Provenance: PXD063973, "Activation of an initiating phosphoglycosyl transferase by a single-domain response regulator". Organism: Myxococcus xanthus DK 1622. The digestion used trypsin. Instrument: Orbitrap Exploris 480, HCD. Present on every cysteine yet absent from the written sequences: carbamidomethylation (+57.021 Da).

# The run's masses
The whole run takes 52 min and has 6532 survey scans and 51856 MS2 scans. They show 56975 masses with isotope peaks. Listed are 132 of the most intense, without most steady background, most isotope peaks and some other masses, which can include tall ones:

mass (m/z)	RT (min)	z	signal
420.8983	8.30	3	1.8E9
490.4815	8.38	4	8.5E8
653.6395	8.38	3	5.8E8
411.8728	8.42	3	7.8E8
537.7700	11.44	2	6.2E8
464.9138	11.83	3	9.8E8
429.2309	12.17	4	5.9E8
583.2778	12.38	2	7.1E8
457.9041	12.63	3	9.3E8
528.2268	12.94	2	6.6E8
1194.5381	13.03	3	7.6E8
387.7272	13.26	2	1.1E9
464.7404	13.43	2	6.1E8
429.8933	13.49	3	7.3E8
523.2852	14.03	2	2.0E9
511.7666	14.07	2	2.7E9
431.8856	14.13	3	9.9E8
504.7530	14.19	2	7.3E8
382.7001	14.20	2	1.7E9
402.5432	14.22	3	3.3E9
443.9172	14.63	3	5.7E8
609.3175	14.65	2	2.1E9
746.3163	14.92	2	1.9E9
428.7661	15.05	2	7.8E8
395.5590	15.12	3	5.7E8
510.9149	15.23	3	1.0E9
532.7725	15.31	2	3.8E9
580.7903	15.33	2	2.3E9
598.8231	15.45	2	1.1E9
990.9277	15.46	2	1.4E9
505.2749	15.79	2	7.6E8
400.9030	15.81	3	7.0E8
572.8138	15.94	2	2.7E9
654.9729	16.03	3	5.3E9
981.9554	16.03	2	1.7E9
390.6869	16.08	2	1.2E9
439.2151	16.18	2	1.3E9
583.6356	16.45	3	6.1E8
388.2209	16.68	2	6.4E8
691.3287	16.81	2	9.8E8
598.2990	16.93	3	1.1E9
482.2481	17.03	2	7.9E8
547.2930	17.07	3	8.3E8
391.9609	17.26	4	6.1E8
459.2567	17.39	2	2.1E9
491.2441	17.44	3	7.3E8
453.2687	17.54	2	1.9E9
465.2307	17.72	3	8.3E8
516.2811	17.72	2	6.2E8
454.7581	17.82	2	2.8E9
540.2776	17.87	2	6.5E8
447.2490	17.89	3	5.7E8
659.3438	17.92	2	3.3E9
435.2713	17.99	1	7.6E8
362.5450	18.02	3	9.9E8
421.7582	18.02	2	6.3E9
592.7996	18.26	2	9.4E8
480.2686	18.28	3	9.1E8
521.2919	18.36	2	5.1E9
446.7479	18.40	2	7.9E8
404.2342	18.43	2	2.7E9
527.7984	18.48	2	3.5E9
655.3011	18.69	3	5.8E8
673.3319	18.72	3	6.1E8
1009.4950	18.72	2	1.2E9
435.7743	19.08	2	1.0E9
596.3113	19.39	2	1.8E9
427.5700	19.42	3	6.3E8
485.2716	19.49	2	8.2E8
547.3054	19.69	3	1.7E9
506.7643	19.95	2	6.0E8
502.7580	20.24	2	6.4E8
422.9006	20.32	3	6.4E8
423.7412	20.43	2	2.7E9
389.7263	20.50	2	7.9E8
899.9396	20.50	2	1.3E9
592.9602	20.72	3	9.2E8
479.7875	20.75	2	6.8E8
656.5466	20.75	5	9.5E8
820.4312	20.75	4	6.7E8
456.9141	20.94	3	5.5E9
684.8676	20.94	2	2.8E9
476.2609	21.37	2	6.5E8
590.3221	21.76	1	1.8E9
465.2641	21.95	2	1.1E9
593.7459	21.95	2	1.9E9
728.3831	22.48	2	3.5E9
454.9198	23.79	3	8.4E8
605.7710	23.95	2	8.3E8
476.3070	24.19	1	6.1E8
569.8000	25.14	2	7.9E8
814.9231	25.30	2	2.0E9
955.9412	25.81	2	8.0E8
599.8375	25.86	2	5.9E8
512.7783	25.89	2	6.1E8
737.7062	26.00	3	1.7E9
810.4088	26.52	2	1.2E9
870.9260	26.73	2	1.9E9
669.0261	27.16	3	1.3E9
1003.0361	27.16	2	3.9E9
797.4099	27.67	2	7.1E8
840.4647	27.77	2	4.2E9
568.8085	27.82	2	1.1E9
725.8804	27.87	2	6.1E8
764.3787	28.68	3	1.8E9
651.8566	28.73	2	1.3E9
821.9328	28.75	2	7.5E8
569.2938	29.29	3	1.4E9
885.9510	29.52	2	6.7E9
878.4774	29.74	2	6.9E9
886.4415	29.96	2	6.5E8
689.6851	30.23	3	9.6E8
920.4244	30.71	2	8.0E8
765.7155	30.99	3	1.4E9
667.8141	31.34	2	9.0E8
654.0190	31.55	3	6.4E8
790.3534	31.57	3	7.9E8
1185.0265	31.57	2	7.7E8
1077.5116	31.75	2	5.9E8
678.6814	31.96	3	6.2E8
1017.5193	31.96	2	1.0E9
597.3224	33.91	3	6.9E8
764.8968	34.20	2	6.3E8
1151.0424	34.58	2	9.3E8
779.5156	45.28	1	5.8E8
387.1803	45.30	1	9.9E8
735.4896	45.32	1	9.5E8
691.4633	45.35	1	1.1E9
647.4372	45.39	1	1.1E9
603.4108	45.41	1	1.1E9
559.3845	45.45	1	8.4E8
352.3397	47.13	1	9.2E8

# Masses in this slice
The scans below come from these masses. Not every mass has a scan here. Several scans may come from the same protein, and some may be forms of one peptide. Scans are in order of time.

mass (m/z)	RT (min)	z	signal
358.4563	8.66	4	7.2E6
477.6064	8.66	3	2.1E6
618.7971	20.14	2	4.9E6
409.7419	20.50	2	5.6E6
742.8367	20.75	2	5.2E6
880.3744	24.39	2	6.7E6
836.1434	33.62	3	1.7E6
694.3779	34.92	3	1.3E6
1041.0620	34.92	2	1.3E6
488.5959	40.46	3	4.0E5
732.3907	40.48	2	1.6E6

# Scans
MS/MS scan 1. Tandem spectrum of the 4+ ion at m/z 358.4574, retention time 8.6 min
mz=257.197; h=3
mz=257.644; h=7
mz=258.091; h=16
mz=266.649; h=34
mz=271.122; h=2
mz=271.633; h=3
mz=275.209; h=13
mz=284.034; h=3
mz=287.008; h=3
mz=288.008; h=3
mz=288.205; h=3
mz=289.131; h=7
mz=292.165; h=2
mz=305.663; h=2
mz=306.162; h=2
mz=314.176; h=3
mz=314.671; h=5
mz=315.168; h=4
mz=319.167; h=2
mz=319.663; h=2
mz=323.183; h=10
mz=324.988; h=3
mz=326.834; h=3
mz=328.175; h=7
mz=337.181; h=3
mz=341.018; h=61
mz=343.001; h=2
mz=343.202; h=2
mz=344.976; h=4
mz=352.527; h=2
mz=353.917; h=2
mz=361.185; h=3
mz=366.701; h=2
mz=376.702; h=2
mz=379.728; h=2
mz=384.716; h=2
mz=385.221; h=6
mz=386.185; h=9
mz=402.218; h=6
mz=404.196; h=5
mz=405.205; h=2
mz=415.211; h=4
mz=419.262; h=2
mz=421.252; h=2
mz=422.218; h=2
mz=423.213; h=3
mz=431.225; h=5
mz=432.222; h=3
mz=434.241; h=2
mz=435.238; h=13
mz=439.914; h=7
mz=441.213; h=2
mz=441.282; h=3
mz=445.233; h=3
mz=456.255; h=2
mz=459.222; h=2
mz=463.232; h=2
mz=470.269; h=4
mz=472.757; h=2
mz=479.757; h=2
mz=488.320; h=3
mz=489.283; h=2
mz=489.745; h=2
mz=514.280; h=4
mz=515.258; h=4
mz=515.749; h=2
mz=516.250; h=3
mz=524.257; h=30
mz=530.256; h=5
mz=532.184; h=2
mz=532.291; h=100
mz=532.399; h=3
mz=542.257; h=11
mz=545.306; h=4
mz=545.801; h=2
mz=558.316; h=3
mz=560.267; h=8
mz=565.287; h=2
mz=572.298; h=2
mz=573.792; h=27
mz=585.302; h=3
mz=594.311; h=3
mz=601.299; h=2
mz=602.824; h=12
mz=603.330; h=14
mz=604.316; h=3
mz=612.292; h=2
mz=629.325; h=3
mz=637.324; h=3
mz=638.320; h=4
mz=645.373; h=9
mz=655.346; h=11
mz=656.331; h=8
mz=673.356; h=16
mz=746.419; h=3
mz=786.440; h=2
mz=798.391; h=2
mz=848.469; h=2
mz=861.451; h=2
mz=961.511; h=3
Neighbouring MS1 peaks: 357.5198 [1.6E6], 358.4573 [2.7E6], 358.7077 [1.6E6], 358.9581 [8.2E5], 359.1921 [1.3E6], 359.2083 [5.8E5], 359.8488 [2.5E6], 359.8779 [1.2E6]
Fragment ions: y(2)+ +KK = 275.209, y(3)+ +C = 435.238, y(4)+ +P = 532.291, y(4)++ = 266.649, y(5)+ +I = 645.373, y(6)+ +T = 746.419, y(8)+ +NT = 961.511, y(9)++ +K = 545.306, y(10)++ +D = 602.824, y(10)+++ = 402.218, y(11)+++ +I = 439.914, b(6)++ = 343.202, b(7)+ +T = 786.440, y(2)-H2O+ = 257.197, y(4)-H2O+ = 514.280, y(4)-NH3+ = 515.258, y(10)-NH3++ = 594.311, b(7)-H2O++ = 384.716, internal-PCK = 386.185, internal-DKNT = 459.222, y(10)++ M+1 = 603.330
Proposed sequence: IIDKNTTIPCKK [99%]
Protein: Chaperone protein DnaK (dnaK, P95334)

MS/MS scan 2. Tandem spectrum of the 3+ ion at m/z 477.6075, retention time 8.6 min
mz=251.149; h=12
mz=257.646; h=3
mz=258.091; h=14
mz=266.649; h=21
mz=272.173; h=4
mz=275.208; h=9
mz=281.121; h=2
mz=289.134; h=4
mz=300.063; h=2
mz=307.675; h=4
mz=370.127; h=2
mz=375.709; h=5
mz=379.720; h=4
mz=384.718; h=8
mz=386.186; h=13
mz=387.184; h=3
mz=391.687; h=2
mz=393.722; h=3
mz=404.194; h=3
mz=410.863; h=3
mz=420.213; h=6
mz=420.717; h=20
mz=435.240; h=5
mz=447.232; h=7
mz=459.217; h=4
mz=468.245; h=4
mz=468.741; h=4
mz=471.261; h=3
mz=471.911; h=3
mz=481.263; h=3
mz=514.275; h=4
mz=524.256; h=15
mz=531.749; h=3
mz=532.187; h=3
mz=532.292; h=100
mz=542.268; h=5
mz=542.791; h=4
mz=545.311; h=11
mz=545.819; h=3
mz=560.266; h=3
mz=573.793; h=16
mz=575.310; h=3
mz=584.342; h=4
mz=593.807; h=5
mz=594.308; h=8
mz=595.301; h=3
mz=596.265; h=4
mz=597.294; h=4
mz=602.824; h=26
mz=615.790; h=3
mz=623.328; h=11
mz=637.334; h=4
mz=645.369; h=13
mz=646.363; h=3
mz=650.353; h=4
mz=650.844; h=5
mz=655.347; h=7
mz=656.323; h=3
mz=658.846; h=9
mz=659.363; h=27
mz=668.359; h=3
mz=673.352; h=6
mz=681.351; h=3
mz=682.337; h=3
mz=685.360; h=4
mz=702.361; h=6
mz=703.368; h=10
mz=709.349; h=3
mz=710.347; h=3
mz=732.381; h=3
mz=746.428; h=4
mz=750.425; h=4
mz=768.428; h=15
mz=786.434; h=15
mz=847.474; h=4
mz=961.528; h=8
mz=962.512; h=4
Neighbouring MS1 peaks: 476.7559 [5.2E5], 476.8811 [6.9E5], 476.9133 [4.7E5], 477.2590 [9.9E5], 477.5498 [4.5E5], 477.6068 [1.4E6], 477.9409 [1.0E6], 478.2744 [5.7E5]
The same neutral mass as scan 1, at another charge and at about the same time. Shared peaks include scan 1's y(3)+, y(4)+, y(4)++, y(5)+, y(6)+, y(8)+, y(9)++ and y(10)++.
Fragment ions: y(2)+ +KK = 275.208, y(3)+ +C = 435.240, y(4)+ +P = 532.292, y(4)++ = 266.649, y(5)+ +I = 645.369, y(6)+ +T = 746.428, y(7)+ +T = 847.474, y(8)+ +N = 961.528, y(8)++ = 481.263, y(9)++ +K = 545.311, y(10)++ +D = 602.824, y(11)++ +I = 659.363, b(5)+ = 584.342, b(7)+ +TT = 786.434, b(7)++ = 393.722, y(10)-H2O++ = 593.807, y(10)-NH3++ = 594.308, y(11)-H2O++ = 650.353, y(11)-NH3++ = 650.844, b(6)-NH3+ = 668.359, b(7)-H2O+ = 768.428, b(7)-H2O++ = 384.718, internal-PC = 258.091, internal-CK = 289.134, internal-PCK = 386.186, internal-IDKN = 471.261
Proposed sequence: IIDKNTTIPCKK [99%]
Protein: Chaperone protein DnaK (dnaK, P95334)

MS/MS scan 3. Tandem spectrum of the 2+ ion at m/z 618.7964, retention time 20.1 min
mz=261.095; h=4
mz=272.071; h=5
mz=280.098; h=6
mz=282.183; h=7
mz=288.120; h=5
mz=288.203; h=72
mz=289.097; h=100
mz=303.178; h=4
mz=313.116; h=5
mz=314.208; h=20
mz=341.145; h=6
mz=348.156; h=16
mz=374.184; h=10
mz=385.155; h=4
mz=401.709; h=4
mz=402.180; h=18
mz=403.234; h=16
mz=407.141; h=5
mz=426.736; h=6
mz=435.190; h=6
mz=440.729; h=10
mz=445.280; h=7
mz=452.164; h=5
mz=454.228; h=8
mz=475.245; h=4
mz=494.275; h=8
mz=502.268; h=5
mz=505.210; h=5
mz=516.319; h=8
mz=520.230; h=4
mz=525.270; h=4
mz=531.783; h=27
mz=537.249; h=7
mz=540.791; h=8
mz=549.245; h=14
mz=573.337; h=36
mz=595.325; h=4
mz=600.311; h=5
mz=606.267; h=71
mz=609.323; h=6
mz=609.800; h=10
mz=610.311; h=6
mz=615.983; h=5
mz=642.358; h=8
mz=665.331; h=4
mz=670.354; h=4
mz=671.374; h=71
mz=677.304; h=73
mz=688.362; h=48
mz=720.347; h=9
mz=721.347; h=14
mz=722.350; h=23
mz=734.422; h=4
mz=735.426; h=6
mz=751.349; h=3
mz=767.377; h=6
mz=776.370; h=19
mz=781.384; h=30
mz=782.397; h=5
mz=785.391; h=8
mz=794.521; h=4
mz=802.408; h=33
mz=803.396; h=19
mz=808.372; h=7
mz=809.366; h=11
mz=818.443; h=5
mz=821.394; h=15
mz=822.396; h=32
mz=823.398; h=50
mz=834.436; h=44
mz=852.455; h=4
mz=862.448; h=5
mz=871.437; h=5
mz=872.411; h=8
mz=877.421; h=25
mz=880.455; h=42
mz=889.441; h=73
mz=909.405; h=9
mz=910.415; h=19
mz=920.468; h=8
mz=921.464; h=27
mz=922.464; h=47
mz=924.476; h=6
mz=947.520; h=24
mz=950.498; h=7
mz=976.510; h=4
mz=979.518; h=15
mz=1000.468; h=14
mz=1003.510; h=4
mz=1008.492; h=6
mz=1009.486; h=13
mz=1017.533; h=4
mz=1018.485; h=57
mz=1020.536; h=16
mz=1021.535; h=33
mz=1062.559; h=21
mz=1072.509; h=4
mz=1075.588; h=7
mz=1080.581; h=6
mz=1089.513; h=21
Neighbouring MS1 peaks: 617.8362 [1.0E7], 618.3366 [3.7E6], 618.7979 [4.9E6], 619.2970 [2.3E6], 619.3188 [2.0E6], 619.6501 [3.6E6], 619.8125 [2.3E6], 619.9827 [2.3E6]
Fragment ions: y(2)+ +LR = 288.203, y(3)+ +D = 403.234, y(4)+ +L = 516.319, y(5)+ +G = 573.337, y(6)+ +N[Deamidated] = 688.362, y(7)+ +N = 802.408, y(7)++ = 401.709, y(8)+ +S = 889.441, y(9)+ +E = 1018.485, y(10)+ +A = 1089.513, b(3)+ +FAE = 348.156, b(4)+ +S = 435.190, y(6)-H2O+ = 670.354, y(7)-NH3+ = 785.391, y(8)-H2O+ = 871.437, y(8)-NH3+ = 872.411, y(9)-H2O+ = 1000.468, y(10)-NH3+ = 1072.509, prec-H2O++ = 609.800, internal-AES = 288.120
Proposed sequence: FAESNN[Deamidated]GLDLR [99%]
Protein: Chaperone protein DnaK (dnaK, P95334)

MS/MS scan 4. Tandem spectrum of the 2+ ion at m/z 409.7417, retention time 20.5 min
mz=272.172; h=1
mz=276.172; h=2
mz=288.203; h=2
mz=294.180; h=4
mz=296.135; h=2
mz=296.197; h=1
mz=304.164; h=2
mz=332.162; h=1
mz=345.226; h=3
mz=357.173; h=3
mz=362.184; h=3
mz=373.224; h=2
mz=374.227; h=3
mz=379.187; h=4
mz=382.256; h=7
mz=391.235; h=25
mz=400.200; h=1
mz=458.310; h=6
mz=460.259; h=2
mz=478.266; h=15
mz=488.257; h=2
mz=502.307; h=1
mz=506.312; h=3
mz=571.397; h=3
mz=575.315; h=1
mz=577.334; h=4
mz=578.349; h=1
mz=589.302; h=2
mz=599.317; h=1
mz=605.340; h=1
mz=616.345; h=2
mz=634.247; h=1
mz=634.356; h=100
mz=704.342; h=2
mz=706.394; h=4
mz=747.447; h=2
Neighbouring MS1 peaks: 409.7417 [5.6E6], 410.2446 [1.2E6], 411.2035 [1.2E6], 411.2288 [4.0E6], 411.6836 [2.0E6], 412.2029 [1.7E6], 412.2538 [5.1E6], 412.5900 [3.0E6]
Fragment ions: y(2)+ +FK = 294.180, y(3)+ +P = 391.235, y(4)+ +S = 478.266, y(5)+ +V = 577.334, y(6)+ +G = 634.356, y(7)+ +I = 747.447, y(7)++ = 374.227, y(2)-H2O+ = 276.172, y(3)-H2O+ = 373.224, y(4)-H2O+ = 460.259, y(6)-H2O+ = 616.345, internal-SPF = 332.162
Proposed sequence: AIGVSPFK [99%]
Protein: Chaperone protein DnaK (dnaK, P95334)

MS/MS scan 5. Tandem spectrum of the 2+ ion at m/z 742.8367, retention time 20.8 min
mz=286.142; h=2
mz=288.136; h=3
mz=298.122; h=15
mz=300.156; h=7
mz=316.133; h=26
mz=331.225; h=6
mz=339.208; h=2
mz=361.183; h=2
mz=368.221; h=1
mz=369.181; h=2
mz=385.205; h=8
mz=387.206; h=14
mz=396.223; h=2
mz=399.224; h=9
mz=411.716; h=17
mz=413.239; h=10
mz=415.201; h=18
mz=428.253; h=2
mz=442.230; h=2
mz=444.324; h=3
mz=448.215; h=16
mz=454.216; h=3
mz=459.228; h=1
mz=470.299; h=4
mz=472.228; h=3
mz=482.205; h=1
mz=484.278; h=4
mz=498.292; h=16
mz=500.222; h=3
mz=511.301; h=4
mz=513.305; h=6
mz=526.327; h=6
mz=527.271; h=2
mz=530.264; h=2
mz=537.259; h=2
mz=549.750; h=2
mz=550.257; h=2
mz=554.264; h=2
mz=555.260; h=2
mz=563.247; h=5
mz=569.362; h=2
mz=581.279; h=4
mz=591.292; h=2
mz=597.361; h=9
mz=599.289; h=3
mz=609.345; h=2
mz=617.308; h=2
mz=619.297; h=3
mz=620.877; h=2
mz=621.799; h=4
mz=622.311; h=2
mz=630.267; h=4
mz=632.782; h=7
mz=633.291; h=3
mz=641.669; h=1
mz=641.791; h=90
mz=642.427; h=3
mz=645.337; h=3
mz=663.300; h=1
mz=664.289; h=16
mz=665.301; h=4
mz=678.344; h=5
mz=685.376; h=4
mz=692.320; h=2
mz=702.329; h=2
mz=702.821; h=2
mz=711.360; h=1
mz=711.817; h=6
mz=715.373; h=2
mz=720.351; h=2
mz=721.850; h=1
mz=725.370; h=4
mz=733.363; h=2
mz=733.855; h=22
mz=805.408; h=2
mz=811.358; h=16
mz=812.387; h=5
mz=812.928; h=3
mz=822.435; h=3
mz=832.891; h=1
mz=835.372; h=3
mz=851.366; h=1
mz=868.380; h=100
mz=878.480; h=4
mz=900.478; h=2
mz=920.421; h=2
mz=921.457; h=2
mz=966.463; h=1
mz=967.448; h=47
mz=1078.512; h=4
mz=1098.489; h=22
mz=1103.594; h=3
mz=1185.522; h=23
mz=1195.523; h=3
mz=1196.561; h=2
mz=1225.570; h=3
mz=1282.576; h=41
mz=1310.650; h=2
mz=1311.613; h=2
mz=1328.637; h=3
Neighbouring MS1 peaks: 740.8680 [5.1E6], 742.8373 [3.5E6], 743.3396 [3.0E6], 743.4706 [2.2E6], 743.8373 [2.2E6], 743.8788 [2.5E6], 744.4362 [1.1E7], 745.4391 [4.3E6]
Fragment ions: y(3)+ +GER = 361.183, y(4)+ +S = 448.215, y(5)+ +D = 563.247, y(6)+ +T = 664.289, y(7)+ +F = 811.358, y(8)+ +G = 868.380, y(9)+ +V = 967.448, y(10)+ +M = 1098.489, y(10)++ = 549.750, y(11)+ +S = 1185.522, y(12)+ +P = 1282.576, y(12)++ = 641.791, y(13)++ +T = 692.320, b(3)+ +TTP = 300.156, y(12)-H2O++ = 632.782, b(4)-H2O+ = 369.181, b(5)-H2O+ = 500.222, b(6)-H2O+ = 599.289, internal-TPS = 286.142, internal-MVG = 288.136, internal-PSM-H2O = 298.122, internal-PSM = 316.133, internal-PSMV = 415.201
Proposed sequence: TTPSMVGFTDSGER [99%]
Protein: Chaperone protein DnaK (dnaK, P95334)

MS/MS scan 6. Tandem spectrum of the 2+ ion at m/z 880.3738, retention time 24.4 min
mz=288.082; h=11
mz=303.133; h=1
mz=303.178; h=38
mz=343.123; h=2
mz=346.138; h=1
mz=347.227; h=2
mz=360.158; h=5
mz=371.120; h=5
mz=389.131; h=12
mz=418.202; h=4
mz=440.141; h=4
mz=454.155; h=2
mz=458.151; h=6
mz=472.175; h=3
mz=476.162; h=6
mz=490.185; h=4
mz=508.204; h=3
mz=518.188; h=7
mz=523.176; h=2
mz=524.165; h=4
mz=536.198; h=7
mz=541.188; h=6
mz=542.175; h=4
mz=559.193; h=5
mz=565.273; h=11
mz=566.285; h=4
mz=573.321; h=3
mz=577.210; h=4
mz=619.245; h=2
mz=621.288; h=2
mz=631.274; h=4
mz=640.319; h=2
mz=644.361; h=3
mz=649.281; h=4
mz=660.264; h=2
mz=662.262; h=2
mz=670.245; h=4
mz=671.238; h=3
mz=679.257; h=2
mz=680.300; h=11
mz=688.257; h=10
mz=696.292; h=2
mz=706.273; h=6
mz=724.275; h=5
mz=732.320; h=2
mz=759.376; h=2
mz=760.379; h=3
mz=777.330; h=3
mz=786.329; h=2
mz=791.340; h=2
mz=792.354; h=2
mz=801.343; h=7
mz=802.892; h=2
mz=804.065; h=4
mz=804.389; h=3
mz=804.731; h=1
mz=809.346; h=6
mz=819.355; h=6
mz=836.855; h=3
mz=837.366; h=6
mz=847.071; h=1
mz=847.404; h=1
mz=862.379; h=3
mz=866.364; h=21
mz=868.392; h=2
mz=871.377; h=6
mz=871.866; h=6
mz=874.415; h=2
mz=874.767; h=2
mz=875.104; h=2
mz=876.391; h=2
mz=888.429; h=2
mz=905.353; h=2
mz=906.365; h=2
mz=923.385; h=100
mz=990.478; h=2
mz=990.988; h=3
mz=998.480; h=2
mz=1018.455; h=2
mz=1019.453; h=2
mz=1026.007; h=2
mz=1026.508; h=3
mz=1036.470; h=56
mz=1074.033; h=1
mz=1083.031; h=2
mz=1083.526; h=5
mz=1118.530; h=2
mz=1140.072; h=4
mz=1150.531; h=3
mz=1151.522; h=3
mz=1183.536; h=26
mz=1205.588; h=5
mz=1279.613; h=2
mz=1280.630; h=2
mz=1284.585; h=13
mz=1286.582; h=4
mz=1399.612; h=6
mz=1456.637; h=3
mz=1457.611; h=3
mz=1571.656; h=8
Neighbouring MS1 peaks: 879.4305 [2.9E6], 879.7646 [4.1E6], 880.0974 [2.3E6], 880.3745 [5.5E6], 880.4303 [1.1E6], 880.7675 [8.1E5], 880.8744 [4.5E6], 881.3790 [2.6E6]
Fragment ions: y(2)+ +QR = 303.178, y(3)+ +D = 418.202, y(4)+ +F = 565.273, y(5)+ +D = 680.300, y(6)+ +E = 809.346, y(7)+ +G = 866.364, y(8)+ +G = 923.385, y(9)+ +L = 1036.470, y(10)+ +F = 1183.536, y(11)+ +T = 1284.585, y(12)+ +D = 1399.612, y(13)+ +G = 1456.637, y(14)+ +N[Deamidated] = 1571.656, y(14)++ = 786.329, y(15)++ +T = 836.855, b(5)+ = 476.162, b(6)+ +T = 577.210, b(7)+ +F = 724.275, b(8)+ +L = 837.366, y(8)-NH3+ = 906.365, y(9)-H2O+ = 1018.455, y(14)-H2O++ = 777.330, b(4)-H2O+ = 343.123, b(5)-H2O+ = 458.151, b(6)-H2O+ = 559.193, b(7)-H2O+ = 706.273, b(8)-H2O+ = 819.355, prec-H2O++ = 871.377, prec-NH3++ = 871.866, internal-N[Deamidated]GD = 288.082, internal-TN[Deamidated]GD = 389.131, y(9)-H2O+ M+1 = 1019.453
Proposed sequence: STN[Deamidated]GDTFLGGEDFDQR [95%]
Protein: Chaperone protein DnaK (dnaK, P95334)

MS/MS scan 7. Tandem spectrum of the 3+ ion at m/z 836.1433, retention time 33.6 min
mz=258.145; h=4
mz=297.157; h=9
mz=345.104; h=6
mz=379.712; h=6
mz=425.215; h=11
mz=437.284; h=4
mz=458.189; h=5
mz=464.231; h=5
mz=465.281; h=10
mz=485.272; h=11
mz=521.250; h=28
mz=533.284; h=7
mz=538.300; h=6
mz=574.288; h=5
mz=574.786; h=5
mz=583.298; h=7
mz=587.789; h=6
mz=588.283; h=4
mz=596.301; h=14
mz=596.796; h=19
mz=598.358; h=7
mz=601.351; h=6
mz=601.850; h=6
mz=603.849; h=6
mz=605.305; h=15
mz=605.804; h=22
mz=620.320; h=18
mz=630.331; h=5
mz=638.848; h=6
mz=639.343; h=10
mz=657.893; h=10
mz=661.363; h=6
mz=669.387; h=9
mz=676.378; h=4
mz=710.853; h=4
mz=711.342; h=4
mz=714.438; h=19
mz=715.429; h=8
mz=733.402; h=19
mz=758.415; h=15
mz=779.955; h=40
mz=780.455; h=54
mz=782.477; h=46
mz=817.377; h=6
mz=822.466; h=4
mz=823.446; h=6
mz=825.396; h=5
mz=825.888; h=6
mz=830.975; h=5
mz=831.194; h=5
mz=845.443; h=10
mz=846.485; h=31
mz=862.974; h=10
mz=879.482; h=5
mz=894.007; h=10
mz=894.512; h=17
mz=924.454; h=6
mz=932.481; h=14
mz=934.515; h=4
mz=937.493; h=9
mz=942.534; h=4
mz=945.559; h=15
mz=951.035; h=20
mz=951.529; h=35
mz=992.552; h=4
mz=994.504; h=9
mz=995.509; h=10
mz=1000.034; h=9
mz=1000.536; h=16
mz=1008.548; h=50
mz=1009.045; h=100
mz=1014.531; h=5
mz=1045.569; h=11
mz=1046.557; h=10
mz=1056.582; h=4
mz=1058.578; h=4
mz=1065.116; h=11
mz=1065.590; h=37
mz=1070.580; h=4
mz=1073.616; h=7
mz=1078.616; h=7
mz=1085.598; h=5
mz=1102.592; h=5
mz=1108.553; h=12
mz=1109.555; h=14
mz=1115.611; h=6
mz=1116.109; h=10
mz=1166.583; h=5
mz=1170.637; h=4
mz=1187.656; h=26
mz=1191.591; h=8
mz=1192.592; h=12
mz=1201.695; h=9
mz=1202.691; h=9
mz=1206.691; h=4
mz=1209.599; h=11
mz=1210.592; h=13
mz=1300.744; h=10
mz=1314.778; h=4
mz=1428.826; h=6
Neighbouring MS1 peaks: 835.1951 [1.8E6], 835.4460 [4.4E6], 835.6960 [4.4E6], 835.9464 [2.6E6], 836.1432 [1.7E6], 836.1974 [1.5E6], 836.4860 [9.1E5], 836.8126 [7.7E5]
Fragment ions: y(4)+ = 464.231, y(5)+ +G = 521.250, y(6)+ +V = 620.320, y(7)+ +L = 733.402, y(8)+ +L = 846.485, y(9)+ +V = 945.559, y(10)+ +Q = 1073.616, y(11)+ +N = 1187.656, y(12)+ +I = 1300.744, y(13)+ +Q = 1428.826, y(16)++ +PAQ = 862.974, b(7)+ = 669.387, b(8)+ +I = 782.477, b(11)+ +PAQ = 1078.616, b(12)+ +Q = 1206.691, b(12)++ = 603.849, b(16)++ = 830.975, y(10)-NH3+ = 1056.582, y(11)-NH3+ = 1170.637, b(16)-NH3++ = 822.466, internal-PAQ = 297.157, internal-PAQQ = 425.215, internal-PAQQI = 538.300
Proposed sequence: IALKDAGIPAQQINQVLLVGGMTR [99%]
Protein: Chaperone protein DnaK (dnaK, P95334)
Probable co-eluting peptide: SVAMDELYDLPFNR, charge 2, m/z 835.40; its peaks: b(3)+ = 258.145, y(4)+ = 533.284, y(7)+ = 924.454, y(9)+ = 1166.583

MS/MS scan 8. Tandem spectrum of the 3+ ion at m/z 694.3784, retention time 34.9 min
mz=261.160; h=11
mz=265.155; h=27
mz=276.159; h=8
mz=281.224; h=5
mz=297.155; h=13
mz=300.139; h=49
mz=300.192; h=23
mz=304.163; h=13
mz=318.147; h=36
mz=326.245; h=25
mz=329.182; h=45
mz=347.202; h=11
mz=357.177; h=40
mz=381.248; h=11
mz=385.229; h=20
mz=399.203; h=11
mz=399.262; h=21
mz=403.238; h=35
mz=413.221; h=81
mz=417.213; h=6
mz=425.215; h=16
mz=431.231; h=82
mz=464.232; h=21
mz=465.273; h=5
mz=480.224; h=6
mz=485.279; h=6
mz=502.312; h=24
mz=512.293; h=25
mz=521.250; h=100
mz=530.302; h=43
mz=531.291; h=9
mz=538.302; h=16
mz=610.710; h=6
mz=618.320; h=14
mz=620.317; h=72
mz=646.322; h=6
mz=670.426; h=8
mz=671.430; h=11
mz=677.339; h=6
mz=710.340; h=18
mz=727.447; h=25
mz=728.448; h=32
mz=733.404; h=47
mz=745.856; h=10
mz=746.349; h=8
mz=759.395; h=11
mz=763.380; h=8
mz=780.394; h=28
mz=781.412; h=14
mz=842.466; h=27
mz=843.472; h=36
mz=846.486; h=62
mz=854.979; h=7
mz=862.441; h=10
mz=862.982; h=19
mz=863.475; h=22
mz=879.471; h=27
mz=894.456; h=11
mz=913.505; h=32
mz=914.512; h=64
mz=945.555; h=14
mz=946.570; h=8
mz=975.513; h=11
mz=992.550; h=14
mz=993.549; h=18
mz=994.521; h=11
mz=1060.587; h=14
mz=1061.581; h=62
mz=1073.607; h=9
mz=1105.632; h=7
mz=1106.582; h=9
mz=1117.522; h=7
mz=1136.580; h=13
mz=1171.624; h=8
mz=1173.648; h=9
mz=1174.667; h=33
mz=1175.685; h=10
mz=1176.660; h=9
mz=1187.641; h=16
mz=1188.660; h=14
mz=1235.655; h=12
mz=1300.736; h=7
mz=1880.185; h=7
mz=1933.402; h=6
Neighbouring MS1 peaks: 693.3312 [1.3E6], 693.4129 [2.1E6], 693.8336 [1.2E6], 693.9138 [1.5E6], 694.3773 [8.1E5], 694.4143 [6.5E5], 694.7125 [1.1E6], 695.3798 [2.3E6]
Against scan 7, this peptide measures about 425.29 Da lighter. Recurring here: that scan's y(6)+, y(7)+, y(8)+, y(9)+, y(10)+, y(11)+, y(12)+ and y(16)++. Shifted by that mass: scan 7's b(8)+ to 357.177 (b(4)+ here).
Fragment ions: y(4)+ = 464.232, y(5)+ +G = 521.250, y(6)+ +V = 620.317, y(7)+ +L = 733.404, y(8)+ +L = 846.486, y(9)+ +V = 945.555, y(10)+ +Q = 1073.607, y(11)+ +N = 1187.641, y(12)+ +I = 1300.736, y(16)++ = 862.982, b(4)+ = 357.177, b(9)+ = 894.456, b(11)+ +NQ = 1136.580, b(12)+ +V = 1235.655, b(8)-H2O+ = 763.380, a(4)+ = 329.182, internal-PAQ = 297.155, internal-PAQQ = 425.215, internal-PAQQI = 538.302
Proposed sequence: DAGIPAQQINQVLLVGGMTR [99%]
Protein: Chaperone protein DnaK (dnaK, P95334)
Probable co-eluting peptide: VLLFADGPLITAR, charge 2, m/z 693.41; its peaks: b(3)+ = 326.245, y(3)+ = 347.202, y(6)+ = 670.426, y(7)+ = 727.447, y(9)+ = 913.505

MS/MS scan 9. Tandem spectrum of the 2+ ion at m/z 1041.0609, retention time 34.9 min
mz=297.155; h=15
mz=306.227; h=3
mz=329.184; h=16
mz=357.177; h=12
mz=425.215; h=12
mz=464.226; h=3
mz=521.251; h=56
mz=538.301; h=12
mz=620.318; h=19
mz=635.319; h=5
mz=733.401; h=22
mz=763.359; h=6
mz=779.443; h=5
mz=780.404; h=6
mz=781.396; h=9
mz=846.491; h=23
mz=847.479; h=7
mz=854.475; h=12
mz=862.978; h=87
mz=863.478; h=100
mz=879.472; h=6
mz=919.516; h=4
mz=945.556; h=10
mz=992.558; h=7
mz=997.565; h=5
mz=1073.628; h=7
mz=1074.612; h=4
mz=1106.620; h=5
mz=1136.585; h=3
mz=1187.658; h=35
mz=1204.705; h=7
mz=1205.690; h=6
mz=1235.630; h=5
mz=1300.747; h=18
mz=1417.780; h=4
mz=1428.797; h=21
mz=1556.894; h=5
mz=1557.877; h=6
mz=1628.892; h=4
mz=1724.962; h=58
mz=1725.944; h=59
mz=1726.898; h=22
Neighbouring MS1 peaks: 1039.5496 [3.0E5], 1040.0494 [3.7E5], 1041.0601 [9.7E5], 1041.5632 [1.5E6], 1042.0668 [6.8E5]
Same neutral mass as scan 8, at another charge and at about the same time. Shared peaks include that scan's y(6)+, y(7)+, y(8)+, y(9)+, y(10)+, y(11)+, y(12)+ and y(16)++.
Fragment ions: y(4)+ = 464.226, y(5)+ +G = 521.251, y(6)+ +V = 620.318, y(7)+ +L = 733.401, y(8)+ +L = 846.491, y(9)+ +V = 945.556, y(10)+ +Q = 1073.628, y(11)+ +N = 1187.658, y(12)+ +I = 1300.747, y(13)+ +Q = 1428.797, y(16)+ +PAQ = 1724.962, y(16)++ = 862.978, y(17)++ +I = 919.516, b(4)+ = 357.177, b(8)+ = 781.396, b(11)+ +INQ = 1136.585, b(12)+ +V = 1235.630, y(16)-NH3++ = 854.475, b(7)-H2O+ = 635.319, b(8)-H2O+ = 763.359, a(4)+ = 329.184, internal-PAQ = 297.155, internal-PAQQ = 425.215, internal-PAQQI = 538.301, y(16)++ M+1 = 863.478
Proposed sequence: DAGIPAQQINQVLLVGGMTR [99%]
Protein: Chaperone protein DnaK (dnaK, P95334)

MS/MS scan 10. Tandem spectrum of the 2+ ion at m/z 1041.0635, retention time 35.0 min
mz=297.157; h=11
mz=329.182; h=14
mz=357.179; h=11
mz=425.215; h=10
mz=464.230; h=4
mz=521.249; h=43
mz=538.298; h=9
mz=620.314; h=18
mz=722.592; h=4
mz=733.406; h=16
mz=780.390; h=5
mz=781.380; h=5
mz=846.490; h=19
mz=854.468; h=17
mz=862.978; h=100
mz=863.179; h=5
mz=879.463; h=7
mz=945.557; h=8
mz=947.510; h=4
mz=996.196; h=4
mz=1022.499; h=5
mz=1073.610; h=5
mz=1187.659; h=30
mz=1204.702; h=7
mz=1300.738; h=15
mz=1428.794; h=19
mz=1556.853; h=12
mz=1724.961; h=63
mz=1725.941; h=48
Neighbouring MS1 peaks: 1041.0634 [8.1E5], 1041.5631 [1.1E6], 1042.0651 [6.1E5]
Same neutral mass as scan 8, in a different charge state and at about the same time. The peaks in common include that scan's y(6)+, y(7)+, y(8)+, y(9)+, y(10)+, y(11)+, y(12)+ and y(16)++.
Fragment ions: y(4)+ = 464.230, y(5)+ +G = 521.249, y(6)+ +V = 620.314, y(7)+ +L = 733.406, y(8)+ +L = 846.490, y(9)+ +V = 945.557, y(10)+ +Q = 1073.610, y(11)+ +N = 1187.659, y(12)+ +I = 1300.738, y(13)+ +Q = 1428.794, y(14)+ +Q = 1556.853, y(16)+ +PA = 1724.961, y(16)++ = 862.978, b(4)+ = 357.179, b(8)+ = 781.380, y(16)-NH3++ = 854.468, a(4)+ = 329.182, internal-PAQ = 297.157, internal-PAQQ = 425.215, internal-PAQQI = 538.298
Proposed sequence: DAGIPAQQINQVLLVGGMTR [99%]
Protein: Chaperone protein DnaK (dnaK, P95334)

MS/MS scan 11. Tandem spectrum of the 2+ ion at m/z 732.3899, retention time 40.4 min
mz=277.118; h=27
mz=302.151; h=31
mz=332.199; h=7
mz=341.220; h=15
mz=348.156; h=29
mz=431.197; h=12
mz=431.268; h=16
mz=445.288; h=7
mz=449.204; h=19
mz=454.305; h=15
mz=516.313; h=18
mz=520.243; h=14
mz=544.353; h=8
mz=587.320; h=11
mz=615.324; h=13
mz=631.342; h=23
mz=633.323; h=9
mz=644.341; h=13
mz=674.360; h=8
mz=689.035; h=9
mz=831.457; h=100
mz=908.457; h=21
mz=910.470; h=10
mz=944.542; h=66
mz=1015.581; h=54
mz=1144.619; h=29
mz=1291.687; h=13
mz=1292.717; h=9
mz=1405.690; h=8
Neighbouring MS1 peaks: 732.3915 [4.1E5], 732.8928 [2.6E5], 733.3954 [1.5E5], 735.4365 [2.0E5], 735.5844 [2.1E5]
Fragment ions: y(4)+ = 516.313, y(5)+ +D = 631.342, y(7)+ +VT = 831.457, y(8)+ +L = 944.542, y(9)+ +A = 1015.581, y(10)+ +E = 1144.619, y(11)+ +F = 1291.687, b(4)+ = 449.204, b(5)+ +A = 520.243, b(6)+ +L = 633.323, b(3)-H2O+ = 302.151, b(4)-H2O+ = 431.197, internal-FE = 277.118, internal-FEA = 348.156
Proposed sequence: ATFEALVTDLIDR [99%]
Protein: Chaperone protein DnaK (dnaK, P95334)

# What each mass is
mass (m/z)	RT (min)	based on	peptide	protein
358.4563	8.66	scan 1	IIDKNTTIPCKK	dnaK
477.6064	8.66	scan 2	IIDKNTTIPCKK	dnaK
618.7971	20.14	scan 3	FAESNN[Deamidated]GLDLR	dnaK
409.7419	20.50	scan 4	AIGVSPFK	dnaK
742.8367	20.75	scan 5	TTPSMVGFTDSGER	dnaK
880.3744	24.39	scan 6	STN[Deamidated]GDTFLGGEDFDQR	dnaK
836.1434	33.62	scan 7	IALKDAGIPAQQINQVLLVGGMTR	dnaK
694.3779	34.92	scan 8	DAGIPAQQINQVLLVGGMTR	dnaK
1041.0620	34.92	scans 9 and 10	DAGIPAQQINQVLLVGGMTR	dnaK
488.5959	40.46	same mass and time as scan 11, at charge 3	ATFEALVTDLIDR	dnaK
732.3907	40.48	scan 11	ATFEALVTDLIDR	dnaK

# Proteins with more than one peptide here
- Scans 1, 2, 3, 4, 5, 6, 7, 8, 9, 10 and 11: 8 peptides of Chaperone protein DnaK (dnaK, P95334). These scans cover residues 35-48, 85-92, 218-233, 242-252, 302-314, 321-344 and 410-421 of its 607 residues.